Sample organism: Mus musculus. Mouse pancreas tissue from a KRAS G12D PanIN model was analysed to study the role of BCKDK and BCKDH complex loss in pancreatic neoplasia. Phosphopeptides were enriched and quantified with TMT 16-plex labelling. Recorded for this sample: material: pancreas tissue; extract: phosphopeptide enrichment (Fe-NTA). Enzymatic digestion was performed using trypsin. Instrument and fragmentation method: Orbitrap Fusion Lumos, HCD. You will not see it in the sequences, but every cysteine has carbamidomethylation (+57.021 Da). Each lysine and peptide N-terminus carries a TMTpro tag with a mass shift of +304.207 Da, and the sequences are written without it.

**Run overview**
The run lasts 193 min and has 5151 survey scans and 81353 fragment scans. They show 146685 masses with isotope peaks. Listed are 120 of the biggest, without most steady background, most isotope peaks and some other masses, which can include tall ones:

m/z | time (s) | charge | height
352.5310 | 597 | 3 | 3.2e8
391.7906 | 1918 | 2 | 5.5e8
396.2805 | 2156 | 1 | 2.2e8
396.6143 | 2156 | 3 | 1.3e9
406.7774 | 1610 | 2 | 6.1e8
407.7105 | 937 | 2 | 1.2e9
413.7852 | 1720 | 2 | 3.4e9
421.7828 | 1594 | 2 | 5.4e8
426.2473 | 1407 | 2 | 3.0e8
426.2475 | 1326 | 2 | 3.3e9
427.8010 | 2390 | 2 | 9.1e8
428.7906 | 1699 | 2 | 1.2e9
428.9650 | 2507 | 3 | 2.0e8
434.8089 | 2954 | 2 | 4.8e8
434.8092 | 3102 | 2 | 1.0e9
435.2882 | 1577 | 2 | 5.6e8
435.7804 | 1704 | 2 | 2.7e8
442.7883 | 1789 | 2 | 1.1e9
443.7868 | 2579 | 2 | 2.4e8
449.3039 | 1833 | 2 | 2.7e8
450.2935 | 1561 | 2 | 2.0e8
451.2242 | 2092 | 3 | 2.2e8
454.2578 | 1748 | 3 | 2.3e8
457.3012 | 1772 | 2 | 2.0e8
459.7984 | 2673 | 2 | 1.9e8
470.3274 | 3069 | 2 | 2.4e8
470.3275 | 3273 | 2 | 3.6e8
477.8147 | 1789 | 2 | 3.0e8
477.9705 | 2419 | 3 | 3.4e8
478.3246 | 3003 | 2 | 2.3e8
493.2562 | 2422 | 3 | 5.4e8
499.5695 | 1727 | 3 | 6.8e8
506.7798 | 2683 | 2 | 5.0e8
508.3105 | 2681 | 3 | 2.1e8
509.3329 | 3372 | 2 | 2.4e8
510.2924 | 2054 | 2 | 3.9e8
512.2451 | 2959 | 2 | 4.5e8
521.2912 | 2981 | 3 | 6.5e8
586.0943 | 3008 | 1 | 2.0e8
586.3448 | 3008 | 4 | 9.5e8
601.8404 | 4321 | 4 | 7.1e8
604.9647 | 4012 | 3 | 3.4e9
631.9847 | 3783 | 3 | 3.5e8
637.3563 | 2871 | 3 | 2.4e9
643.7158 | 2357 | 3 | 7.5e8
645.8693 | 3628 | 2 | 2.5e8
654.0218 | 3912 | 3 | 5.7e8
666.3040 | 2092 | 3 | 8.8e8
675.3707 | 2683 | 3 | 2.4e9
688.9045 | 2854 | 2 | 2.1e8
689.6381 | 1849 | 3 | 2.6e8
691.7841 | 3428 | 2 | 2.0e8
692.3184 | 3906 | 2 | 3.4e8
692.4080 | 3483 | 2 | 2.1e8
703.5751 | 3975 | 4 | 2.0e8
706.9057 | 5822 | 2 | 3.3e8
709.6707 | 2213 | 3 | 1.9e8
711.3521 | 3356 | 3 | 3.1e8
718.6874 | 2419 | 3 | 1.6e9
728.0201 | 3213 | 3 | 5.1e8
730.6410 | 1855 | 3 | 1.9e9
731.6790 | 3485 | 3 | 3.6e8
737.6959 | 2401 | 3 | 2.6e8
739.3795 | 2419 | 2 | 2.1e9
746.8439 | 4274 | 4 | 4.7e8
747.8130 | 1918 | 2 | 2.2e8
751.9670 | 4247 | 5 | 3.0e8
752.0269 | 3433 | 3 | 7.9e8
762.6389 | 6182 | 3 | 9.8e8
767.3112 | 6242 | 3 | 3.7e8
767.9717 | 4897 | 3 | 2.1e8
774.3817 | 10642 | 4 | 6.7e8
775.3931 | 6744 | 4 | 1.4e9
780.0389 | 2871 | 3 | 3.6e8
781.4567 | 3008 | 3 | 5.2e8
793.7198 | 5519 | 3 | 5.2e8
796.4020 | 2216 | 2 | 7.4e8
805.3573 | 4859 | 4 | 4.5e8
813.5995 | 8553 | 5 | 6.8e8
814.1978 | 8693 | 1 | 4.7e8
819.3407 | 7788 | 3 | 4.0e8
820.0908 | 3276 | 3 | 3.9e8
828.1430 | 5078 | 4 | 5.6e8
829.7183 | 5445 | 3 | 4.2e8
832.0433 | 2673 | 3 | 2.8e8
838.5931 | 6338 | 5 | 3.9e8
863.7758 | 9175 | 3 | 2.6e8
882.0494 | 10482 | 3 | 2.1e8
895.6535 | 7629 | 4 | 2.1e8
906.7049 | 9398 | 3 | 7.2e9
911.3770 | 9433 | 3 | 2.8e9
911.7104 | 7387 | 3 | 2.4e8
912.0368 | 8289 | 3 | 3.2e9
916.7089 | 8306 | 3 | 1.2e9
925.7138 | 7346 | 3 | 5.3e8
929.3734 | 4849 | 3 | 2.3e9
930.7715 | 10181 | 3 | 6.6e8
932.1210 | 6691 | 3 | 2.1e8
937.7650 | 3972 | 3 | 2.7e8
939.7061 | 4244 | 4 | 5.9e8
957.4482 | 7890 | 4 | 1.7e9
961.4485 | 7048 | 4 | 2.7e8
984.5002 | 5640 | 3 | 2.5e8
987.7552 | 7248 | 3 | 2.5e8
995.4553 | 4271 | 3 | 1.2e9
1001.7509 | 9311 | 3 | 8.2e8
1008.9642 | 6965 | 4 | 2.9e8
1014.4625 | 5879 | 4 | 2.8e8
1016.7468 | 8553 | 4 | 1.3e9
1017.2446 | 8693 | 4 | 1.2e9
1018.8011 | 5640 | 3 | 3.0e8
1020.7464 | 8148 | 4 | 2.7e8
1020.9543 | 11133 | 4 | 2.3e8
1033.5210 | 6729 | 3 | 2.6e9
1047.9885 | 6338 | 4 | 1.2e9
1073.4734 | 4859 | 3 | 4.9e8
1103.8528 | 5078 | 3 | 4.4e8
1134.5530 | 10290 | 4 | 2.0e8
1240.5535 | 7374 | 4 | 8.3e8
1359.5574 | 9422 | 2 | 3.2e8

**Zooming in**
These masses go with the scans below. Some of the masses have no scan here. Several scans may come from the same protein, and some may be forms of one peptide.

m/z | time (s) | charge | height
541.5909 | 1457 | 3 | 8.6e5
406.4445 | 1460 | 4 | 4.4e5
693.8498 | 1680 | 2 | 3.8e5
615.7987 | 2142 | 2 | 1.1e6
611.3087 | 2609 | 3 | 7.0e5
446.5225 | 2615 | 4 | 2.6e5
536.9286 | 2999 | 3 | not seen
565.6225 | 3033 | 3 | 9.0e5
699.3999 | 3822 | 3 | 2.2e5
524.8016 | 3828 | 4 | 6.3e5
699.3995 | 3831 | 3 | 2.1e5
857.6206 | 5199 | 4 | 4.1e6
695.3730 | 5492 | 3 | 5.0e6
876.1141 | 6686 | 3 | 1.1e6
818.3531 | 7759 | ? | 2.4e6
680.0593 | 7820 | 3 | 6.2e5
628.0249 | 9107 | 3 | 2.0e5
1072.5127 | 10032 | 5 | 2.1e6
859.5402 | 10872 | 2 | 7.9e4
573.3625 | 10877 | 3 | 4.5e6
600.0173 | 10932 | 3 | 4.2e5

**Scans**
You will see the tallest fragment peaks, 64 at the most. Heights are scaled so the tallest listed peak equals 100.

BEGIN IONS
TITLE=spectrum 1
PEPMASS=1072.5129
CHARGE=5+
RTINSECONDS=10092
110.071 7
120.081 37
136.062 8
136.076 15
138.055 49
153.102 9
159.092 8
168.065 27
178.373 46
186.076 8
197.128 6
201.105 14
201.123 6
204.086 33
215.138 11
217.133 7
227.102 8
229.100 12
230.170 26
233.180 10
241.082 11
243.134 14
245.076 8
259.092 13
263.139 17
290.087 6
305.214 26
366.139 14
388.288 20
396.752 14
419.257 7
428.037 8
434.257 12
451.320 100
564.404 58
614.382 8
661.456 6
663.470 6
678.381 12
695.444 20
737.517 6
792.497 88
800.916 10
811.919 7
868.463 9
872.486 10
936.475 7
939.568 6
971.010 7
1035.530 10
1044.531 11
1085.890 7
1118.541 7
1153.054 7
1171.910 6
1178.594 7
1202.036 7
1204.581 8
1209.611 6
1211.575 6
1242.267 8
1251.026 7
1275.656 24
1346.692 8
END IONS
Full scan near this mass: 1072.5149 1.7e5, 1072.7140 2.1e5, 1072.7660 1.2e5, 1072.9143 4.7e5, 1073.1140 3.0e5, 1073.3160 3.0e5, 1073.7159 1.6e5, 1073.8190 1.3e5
Possible peptides:
1) NASTS(+79.97)FQELEDKKELS(+79.97)EES(+79.97)EDEELQLEEFPMLK 0.50
2) NAS(+79.97)TSFQELEDKKELS(+79.97)EES(+79.97)EDEELQLEEFPMLK 0.05
3) NAS(+79.97)TS(+79.97)FQELEDKKELS(+79.97)EESEDEELQLEEFPMLK 0.05
4) NAS(+79.97)T(+79.97)S(+79.97)FQELEDKKELSEESEDEELQLEEFPMLK 0.05
The doubt is over which residue is modified.
From: DnaJ homolog subfamily C member 2 (Dnajc2, P54103), if the peptide is right
What each peak is, taking the likeliest candidate: 451.320 y1 | 792.497 y4 | 564.404 y2 | 120.081 immonium F | 305.214 tag ion | 695.444 y3 | 396.752 y4(2+) | 971.010 b12-H3PO4(2+) | 419.257 b1 | 939.568 y5

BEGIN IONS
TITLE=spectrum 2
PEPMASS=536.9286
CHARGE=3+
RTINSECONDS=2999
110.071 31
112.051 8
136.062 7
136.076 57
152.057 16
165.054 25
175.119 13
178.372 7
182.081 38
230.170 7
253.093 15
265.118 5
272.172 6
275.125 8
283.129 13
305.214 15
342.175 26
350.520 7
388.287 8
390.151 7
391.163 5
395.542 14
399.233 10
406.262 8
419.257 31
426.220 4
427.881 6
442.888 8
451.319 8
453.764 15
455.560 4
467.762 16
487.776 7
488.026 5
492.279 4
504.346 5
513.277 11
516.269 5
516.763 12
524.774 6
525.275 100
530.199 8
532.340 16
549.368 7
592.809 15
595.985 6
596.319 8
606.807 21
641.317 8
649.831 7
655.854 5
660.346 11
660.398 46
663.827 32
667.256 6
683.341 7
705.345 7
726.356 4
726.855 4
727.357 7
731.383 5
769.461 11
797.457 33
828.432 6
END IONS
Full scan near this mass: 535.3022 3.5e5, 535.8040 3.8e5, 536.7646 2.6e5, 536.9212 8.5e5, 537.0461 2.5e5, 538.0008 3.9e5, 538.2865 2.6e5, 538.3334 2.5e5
Possible peptides:
1) NLQHHDYNTY 0.99
From: NADH dehydrogenase [ubiquinone] flavoprotein 3, mitochondrial (Ndufv3, Q8BK30)
What each peak is: 525.275 b6(2+) | 136.076 immonium Y | 660.398 b3 | 182.081 y1 | 797.457 b4 | 663.827 b8(2+) | 110.071 immonium H | 419.257 b1 | 606.807 b7(2+) | 467.762 b5(2+) | 532.340 b2 | 253.093 HD internal | 305.214 tag ion | 283.129 y2 | 516.763 b6-NH3(2+) | 769.461 a4 | 399.233 b4(2+) | 530.199 HDYN internal | 275.125 HH internal | 705.345 b9-H2O(2+) | 390.151 HHD internal | 516.269 b6-H2O(2+) | 504.346 a2 | 265.118 y2-H2O

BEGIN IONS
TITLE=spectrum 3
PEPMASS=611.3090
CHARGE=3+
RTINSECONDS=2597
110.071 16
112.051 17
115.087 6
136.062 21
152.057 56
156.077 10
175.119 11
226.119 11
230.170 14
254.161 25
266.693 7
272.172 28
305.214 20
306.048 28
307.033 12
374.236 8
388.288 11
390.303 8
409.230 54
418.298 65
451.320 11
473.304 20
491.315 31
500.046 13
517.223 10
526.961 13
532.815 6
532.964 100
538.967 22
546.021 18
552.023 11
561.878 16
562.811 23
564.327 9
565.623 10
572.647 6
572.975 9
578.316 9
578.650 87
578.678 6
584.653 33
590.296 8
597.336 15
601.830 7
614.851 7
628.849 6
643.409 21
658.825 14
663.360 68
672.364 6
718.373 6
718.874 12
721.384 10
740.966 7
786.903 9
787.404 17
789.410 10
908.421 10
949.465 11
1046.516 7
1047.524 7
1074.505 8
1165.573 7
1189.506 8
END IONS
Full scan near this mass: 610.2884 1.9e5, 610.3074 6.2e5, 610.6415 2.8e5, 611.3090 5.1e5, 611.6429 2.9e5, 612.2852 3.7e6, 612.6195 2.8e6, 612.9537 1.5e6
Possible peptides:
1) LPQPSSGRES(+79.97)PRH 0.99
From: NADH dehydrogenase [ubiquinone] flavoprotein 3, mitochondrial (Ndufv3, Q8BK30)
What each peak is: 578.650 precursor-H3PO4(3+) | 663.360 b10-H3PO4(2+) | 418.298 b1 | 409.230 y3 | 643.409 b3 | 305.214 tag ion | 110.071 immonium H | 658.825 y12-H3PO4(2+) | 156.077 y1 | 564.327 b8(2+) | 390.303 a1 | 1189.506 y10 | 628.849 b9(2+)

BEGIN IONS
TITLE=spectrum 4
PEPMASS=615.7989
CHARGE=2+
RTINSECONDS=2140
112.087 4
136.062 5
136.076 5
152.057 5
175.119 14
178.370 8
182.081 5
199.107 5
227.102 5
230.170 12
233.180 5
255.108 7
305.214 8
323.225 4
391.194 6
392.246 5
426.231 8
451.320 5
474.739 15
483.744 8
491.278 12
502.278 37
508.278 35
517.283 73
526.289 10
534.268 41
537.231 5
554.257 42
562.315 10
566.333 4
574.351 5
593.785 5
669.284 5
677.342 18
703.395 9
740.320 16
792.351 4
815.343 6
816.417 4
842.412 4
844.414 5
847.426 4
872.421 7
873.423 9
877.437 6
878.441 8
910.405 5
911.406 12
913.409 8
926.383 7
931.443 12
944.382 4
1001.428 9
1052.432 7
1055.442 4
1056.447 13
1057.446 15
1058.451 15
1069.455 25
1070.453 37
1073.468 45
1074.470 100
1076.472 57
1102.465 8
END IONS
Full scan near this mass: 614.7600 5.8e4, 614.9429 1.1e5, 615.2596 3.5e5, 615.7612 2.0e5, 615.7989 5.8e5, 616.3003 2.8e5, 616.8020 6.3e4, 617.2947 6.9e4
Possible peptides:
1) GEADRDTY 0.98
From: Small ribosomal subunit protein eS10 (Rps10, P63325)
What each peak is: 554.257 y4 | 677.342 b4 | 740.320 y6 | 474.739 b6(2+) | 931.443 b6-NH3 | 491.278 b2 | 562.315 b3 | 305.214 tag ion | 182.081 y1 | 136.076 immonium Y | 669.284 y5 | 537.231 y4-NH3 | 112.087 immonium R-NH3 | 816.417 b5-NH3

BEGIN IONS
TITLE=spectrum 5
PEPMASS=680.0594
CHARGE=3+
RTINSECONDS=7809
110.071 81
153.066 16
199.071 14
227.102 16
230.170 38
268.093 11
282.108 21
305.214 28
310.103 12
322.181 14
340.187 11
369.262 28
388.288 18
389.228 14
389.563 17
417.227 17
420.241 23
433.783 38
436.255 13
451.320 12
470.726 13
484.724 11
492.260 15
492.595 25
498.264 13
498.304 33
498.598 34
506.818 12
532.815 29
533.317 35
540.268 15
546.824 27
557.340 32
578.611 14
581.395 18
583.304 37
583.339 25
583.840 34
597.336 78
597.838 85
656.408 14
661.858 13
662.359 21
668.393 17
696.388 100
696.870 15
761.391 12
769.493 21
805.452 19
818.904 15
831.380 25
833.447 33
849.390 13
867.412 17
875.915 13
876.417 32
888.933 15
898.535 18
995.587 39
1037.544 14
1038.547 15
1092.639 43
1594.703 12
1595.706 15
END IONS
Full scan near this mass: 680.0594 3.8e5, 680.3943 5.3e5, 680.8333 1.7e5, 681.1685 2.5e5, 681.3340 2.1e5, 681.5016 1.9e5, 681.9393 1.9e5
Possible peptides:
1) DYLHLPPEIVPATLR 0.99
From: Small ribosomal subunit protein eS10 (Rps10, P63325)
What each peak is: 696.388 b3 | 110.071 immonium H | 1092.639 y10 | 995.587 y9 | 583.304 b2 | 833.447 b4 | 557.340 y5 | 305.214 tag ion | 546.824 y10(2+) | 420.241 b1 | 769.493 y7 | 805.452 a4 | 898.535 y8 | 417.227 b4(2+) | 668.393 a3 | 656.408 y6 | 340.187 PEI internal

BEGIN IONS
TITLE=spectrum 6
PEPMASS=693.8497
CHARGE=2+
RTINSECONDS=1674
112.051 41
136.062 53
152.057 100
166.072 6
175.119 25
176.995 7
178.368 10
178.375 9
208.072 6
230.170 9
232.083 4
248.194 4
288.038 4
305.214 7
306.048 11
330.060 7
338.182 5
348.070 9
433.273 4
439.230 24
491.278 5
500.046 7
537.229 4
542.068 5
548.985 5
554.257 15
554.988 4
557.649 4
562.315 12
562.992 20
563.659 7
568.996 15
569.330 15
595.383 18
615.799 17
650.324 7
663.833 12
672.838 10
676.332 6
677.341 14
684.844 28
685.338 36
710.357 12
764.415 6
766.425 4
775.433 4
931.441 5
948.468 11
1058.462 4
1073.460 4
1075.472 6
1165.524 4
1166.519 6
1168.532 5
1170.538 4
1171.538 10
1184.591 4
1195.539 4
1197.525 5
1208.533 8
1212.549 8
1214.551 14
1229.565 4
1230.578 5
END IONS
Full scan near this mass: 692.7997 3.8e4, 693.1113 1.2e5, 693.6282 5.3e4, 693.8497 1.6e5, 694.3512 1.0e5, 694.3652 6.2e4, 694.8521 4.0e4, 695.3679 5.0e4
Against scan 4, the neutral mass is about 156.10 Da heavier. Recurring here: scan 4's b2, b3 and b4. Shifted by that mass: scan 4's y1 to 338.182 (y2 here), y4 to 710.357 (y5 here).
Possible peptides:
1) GEADRDTYR 0.99
From: Small ribosomal subunit protein eS10 (Rps10, P63325)
What each peak is: 685.338 precursor-NH3(2+) | 684.844 precursor-H2O(2+) | 175.119 y1 | 439.230 y3 | 554.257 y4 | 677.341 b4 | 562.315 b3 | 710.357 y5 | 948.468 b6 | 305.214 tag ion | 931.441 b6-NH3 | 491.278 b2 | 338.182 y2 | 537.229 y4-NH3

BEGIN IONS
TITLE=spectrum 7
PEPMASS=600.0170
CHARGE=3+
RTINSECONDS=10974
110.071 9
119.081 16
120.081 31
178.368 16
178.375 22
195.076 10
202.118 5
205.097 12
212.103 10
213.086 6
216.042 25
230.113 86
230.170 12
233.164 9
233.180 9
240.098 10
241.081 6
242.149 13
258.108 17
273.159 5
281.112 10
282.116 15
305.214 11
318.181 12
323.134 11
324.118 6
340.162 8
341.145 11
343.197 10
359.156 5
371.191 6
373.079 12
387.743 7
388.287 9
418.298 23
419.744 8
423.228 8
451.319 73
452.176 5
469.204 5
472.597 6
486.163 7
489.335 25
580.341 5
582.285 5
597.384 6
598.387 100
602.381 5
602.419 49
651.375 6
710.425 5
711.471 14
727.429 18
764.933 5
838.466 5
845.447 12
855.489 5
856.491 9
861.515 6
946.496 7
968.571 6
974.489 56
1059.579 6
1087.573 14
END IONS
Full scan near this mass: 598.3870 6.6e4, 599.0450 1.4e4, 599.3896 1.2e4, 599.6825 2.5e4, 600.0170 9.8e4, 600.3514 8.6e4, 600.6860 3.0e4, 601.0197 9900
Possible peptides:
1) IAIY(+79.97)ELLFK 0.99
From: Small ribosomal subunit protein eS10 (Rps10, P63325)
What each peak is: 598.387 y2 | 451.319 y1 | 974.489 b5 | 602.419 b3 | 120.081 immonium F | 216.042 immonium Y(ph) | 489.335 b2 | 418.298 b1 | 1087.573 b6 | 711.471 y3 | 845.447 b4 | 373.079 Y(+79.97)E internal | 305.214 tag ion | 486.163 IY(+79.97)E internal | 946.496 a5 | 1059.579 a6

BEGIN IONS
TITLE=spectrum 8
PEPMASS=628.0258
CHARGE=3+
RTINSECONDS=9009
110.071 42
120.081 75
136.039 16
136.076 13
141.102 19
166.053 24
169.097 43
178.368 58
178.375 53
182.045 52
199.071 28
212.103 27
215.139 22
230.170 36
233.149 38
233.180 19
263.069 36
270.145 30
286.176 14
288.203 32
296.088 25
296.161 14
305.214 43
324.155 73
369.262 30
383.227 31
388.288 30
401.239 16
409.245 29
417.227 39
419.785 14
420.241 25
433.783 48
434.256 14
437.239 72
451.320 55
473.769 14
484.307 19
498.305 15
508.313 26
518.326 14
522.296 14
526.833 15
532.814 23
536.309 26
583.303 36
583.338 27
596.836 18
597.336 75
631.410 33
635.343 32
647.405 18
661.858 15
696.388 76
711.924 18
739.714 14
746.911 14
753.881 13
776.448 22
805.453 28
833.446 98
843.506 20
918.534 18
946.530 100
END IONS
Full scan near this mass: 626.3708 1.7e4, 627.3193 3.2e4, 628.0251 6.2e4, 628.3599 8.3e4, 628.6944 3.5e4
Against scan 5, this peptide measures about 156.10 Da lighter. Shared peaks include that scan's b1, b2, b3, b4 and b4(2+). Moved by the same mass: that scan's y5 to 401.239 (y4 here).
Possible peptides:
1) DYLHLPPEIVPATL 0.99
From: Small ribosomal subunit protein eS10 (Rps10, P63325)
What each peak is: 946.530 b5 | 833.446 b4 | 696.388 b3 | 324.155 PPE internal | 437.239 LPPE internal | 305.214 tag ion | 110.071 immonium H | 417.227 b4(2+) | 233.149 y2 | 583.303 b2 | 635.343 b8(2+) | 383.227 y4-H2O | 270.145 PAT internal | 805.453 a4 | 536.309 PPEIV internal | 420.241 b1 | 215.139 y2-H2O | 918.534 y9-H2O | 401.239 y4 | 286.176 y3-H2O | 473.769 b5(2+) | 522.296 b6(2+) | 136.076 immonium Y

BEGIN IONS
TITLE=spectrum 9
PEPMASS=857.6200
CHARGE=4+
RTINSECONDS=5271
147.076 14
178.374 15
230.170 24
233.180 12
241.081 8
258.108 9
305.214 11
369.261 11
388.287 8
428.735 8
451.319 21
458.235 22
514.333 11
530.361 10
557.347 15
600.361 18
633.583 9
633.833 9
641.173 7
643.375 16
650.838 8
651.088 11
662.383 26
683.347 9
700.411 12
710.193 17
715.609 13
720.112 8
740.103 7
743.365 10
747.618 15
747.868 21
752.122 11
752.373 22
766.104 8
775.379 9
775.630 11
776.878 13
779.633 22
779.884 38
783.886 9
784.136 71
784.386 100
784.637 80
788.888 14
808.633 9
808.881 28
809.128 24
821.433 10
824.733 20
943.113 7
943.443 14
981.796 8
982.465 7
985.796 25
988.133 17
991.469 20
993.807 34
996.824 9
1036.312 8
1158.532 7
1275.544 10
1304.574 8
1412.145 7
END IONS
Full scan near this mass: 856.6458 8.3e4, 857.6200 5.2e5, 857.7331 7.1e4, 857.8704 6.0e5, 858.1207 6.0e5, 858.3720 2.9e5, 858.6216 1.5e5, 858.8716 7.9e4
Possible peptides: no reliable match

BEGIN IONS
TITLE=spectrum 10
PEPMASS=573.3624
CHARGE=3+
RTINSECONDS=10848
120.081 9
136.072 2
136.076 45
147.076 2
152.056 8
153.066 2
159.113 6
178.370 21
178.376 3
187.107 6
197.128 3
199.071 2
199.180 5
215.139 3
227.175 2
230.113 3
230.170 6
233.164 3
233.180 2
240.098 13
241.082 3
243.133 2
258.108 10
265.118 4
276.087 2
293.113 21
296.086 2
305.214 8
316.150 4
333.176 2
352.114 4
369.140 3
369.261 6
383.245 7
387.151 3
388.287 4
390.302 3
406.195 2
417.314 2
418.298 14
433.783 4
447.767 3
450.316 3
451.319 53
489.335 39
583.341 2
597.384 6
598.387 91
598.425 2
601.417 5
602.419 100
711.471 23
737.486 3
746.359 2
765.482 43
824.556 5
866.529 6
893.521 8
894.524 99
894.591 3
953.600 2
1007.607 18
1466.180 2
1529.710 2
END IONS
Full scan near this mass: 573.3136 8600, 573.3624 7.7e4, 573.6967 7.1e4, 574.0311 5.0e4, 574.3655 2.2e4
Relative to scan 7, the neutral mass is about 79.96 Da lighter. Recurring here: that scan's b1, b2, b3, y1, y2 and y3. Shifted by that mass: that scan's b4 to 765.482, b5 to 894.524, b6 to 1007.607.
Possible peptides:
1) IAIYELLFK 0.99
From: Small ribosomal subunit protein eS10 (Rps10, P63325)
What each peak is: 602.419 b3 | 894.524 b5 | 598.387 y2 | 451.319 y1 | 136.076 immonium Y | 765.482 b4 | 489.335 b2 | 711.471 y3 | 293.113 YE internal | 1007.607 b6 | 418.298 b1 | 120.081 immonium F | 305.214 tag ion | 866.529 a5 | 199.180 LL-CO internal | 824.556 y4 | 265.118 YE-CO internal | 390.302 a1 | 737.486 a4 | 215.139 EL-CO internal | 227.175 LL internal | 406.195 IYE internal | 953.600 y5 | 243.133 EL internal

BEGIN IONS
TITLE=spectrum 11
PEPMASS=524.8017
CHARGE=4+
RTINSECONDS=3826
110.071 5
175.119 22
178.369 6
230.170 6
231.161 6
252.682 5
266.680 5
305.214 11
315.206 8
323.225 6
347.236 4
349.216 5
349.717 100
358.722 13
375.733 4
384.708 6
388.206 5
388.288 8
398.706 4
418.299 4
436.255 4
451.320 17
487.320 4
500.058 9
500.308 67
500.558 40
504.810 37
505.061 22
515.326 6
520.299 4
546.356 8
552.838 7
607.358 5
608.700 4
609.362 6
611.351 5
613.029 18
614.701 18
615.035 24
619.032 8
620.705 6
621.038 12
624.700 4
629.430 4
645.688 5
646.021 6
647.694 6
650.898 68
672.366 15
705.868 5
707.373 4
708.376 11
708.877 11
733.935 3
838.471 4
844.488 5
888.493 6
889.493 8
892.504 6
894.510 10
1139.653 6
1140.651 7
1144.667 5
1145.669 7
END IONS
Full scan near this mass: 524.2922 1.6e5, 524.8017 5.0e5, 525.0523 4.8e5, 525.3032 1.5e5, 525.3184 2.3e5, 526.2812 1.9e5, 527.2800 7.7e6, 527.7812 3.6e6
Possible peptides:
1) RAPS(+79.97)PVKPASLER 0.99
From: SH3 and multiple ankyrin repeat domains protein 3 (Shank3, Q4ACU6)
What each peak is: 349.717 b4-H3PO4(2+) | 650.898 y9(2+) | 500.308 precursor-H3PO4(4+) | 500.558 precursor-H3PO4(4+) M+1 | 175.119 y1 | 672.366 y6 | 305.214 tag ion | 315.206 b3(2+) | 552.838 y7(2+) | 515.326 b2-NH3 | 231.161 b1(2+) | 266.680 b2(2+) | 520.299 precursor-H2O(4+) | 629.430 PVK internal | 398.706 b4(2+) | 733.935 y11-H3PO4(2+)

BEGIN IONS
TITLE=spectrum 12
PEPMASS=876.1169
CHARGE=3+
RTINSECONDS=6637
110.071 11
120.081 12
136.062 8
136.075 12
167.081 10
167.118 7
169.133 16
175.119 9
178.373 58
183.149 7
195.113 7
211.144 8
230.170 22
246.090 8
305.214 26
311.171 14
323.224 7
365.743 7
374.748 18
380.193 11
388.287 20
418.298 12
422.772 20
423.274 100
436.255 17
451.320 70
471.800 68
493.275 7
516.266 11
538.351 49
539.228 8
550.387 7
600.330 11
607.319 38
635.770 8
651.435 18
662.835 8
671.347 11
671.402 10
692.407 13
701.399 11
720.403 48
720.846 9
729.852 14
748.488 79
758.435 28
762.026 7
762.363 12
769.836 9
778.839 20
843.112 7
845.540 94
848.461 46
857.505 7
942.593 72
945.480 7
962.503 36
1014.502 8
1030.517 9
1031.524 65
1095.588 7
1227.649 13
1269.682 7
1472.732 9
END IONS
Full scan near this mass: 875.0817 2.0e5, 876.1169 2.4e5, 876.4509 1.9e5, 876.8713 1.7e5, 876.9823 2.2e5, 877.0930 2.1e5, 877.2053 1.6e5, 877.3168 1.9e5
Possible peptides:
1) MGNLQNS(+79.97)PVNMNPPPLSK 0.99
From: Nuclear receptor coactivator 2 (Ncoa2, Q61026)
What each peak is: 423.274 y5(2+) | 845.540 y5 | 748.488 y4 | 942.593 y6 | 451.320 y1 | 471.800 y6(2+) | 1031.524 b7-H3PO4 | 538.351 y2 | 720.403 b4 | 848.461 b5 | 607.319 b3 | 962.503 b6 | 305.214 tag ion | 374.748 y4(2+) | 651.435 y3 | 436.255 b1 | 311.171 PVN internal | 1227.649 b9-H3PO4 | 692.407 a4 | 1472.732 b11-H3PO4 | 211.144 PL internal | 246.090 NM internal | 493.275 b2 | 945.480 b6-NH3 | 183.149 PL-CO internal | 195.113 PP internal | 167.118 PP-CO internal | 365.743 y4-H2O(2+)

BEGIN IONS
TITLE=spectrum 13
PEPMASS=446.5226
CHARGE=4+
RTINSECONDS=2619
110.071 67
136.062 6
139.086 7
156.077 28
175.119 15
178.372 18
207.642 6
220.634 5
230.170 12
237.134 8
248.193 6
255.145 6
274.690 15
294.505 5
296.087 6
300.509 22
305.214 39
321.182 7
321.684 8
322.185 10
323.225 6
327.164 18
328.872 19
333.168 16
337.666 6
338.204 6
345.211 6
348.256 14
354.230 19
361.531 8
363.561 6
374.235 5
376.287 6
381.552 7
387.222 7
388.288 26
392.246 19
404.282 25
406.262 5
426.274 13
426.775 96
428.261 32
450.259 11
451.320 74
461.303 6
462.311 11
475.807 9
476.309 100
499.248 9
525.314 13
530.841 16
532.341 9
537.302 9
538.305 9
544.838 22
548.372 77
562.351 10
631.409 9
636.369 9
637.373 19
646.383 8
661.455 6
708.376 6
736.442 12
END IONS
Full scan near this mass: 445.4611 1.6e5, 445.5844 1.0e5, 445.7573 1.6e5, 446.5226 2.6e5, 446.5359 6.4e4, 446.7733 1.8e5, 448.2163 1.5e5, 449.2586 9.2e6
Possible peptides:
1) KDVHM(+15.99)PK 0.60
From: Small ribosomal subunit protein eS10 (Rps10, P63325), if the peptide is right
What each peak is: 476.309 b3(2+) | 426.775 b2(2+) | 548.372 y2 | 451.320 y1 | 110.071 immonium H | 305.214 tag ion | 544.838 b4(2+) | 274.690 y2(2+) | 631.409 y3-CH4SO | 237.134 VH internal | 363.561 b4(3+)

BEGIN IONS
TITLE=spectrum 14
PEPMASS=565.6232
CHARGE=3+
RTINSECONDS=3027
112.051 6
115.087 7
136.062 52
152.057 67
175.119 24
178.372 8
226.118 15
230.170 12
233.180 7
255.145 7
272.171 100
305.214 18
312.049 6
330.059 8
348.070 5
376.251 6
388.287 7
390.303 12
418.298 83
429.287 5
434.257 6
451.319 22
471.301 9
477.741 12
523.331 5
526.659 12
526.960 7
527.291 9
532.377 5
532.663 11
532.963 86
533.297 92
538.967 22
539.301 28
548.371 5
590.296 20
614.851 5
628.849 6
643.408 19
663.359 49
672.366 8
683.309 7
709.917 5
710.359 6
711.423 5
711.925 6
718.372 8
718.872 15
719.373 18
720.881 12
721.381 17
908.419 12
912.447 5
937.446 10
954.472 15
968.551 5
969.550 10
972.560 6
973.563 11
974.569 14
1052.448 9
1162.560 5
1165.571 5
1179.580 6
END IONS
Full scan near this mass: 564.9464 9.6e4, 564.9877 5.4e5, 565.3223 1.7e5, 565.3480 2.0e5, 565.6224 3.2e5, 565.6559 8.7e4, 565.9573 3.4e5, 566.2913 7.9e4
Against scan 3, the neutral mass is about 137.06 Da lighter. The peaks in common include scan 3's b1, b3 and b9(2+). Shifted by that mass: scan 3's y3 to 272.171 (y2 here), y10 to 1052.448 (y9 here).
Possible peptides:
1) LPQPSSGRES(+79.97)PR 0.90
From: NADH dehydrogenase [ubiquinone] flavoprotein 3, mitochondrial (Ndufv3, Q8BK30)
What each peak is: 272.171 y2 | 533.297 precursor-H3PO4(3+) M+1 | 532.963 precursor-H3PO4(3+) | 418.298 b1 | 663.359 b10-H3PO4(2+) | 175.119 y1 | 590.296 y11-H3PO4(2+) | 643.408 b3 | 305.214 tag ion | 954.472 y9-H3PO4 | 226.118 PQ internal | 477.741 y9-H3PO4(2+) | 390.303 a1 | 1052.448 y9 | 255.145 y2-NH3 | 628.849 b9(2+) | 1179.580 y11-H3PO4

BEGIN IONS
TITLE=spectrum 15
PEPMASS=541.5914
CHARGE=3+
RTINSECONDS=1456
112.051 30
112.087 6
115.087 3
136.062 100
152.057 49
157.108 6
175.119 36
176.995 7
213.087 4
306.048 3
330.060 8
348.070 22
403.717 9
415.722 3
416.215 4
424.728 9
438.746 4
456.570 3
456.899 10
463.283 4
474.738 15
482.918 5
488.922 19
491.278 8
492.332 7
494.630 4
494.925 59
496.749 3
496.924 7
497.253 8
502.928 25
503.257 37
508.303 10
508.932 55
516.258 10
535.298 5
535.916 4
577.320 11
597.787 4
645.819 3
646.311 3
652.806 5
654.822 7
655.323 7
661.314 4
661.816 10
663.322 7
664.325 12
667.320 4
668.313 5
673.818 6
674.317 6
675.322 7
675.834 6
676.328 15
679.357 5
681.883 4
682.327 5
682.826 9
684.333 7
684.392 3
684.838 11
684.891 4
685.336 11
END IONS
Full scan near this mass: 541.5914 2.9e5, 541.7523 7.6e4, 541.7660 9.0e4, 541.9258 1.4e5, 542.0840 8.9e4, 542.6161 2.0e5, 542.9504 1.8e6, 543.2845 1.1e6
Possible peptides:
1) GEADRDT(+79.97)YRR 0.99
From: Small ribosomal subunit protein eS10 (Rps10, P63325)
What each peak is: 508.932 precursor-H3PO4(3+) | 175.119 y1 | 474.738 b6(2+) | 577.320 y4-H3PO4 | 516.258 b7-H3PO4(2+) | 424.728 y6-H3PO4(2+) | 491.278 b2 | 675.834 b9-H3PO4(2+) | 112.087 immonium R-NH3 | 157.108 y1-H2O | 535.916 precursor-NH3(3+) | 463.283 a2 | 597.787 b8-H3PO4(2+)

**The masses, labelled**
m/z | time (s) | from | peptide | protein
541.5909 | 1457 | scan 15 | GEADRDT(+79.97)YRR | Rps10
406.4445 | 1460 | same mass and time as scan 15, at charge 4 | GEADRDT(+79.97)YRR | Rps10
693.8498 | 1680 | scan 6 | GEADRDTYR | Rps10
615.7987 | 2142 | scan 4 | GEADRDTY | Rps10
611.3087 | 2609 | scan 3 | LPQPSSGRES(+79.97)PRH | Ndufv3
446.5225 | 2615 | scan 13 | KDVHM(+15.99)PK (uncertain) | Rps10, if the peptide is right
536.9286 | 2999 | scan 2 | NLQHHDYNTY | Ndufv3
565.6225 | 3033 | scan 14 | LPQPSSGRES(+79.97)PR | Ndufv3
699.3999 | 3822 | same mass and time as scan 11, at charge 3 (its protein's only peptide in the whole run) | RAPS(+79.97)PVKPASLER | Shank3 (rests on one peptide)
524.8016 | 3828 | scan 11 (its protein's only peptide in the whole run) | RAPS(+79.97)PVKPASLER | Shank3 (rests on one peptide)
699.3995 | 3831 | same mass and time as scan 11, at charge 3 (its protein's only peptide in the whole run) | RAPS(+79.97)PVKPASLER | Shank3 (rests on one peptide)
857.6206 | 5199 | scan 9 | not assigned | -
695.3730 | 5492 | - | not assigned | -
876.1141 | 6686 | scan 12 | MGNLQNS(+79.97)PVNMNPPPLSK | Ncoa2
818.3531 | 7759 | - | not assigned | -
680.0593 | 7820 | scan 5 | DYLHLPPEIVPATLR | Rps10
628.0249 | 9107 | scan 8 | DYLHLPPEIVPATL | Rps10
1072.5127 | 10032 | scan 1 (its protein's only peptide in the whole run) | NASTS(+79.97)FQELEDKKELS(+79.97)EES(+79.97)EDEELQLEEFPMLK (only a guess) | Dnajc2, if the peptide is right (rests on one peptide)
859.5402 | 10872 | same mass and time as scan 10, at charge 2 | IAIYELLFK | Rps10
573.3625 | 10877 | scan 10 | IAIYELLFK | Rps10
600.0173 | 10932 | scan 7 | IAIY(+79.97)ELLFK | Rps10

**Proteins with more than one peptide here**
- Scans 2, 3 and 14: 3 peptides of NADH dehydrogenase [ubiquinone] flavoprotein 3, mitochondrial (Ndufv3, Q8BK30). These scans cover residues 69-78 and 92-104 of its 104 residues.
- Scans 4, 5, 6, 7, 8, 10 and 15: 6 peptides of Small ribosomal subunit protein eS10 (Rps10, P63325). These scans cover residues 9-17, 81-95 and 120-129 of its 165 residues. Scan 13 may belong here too.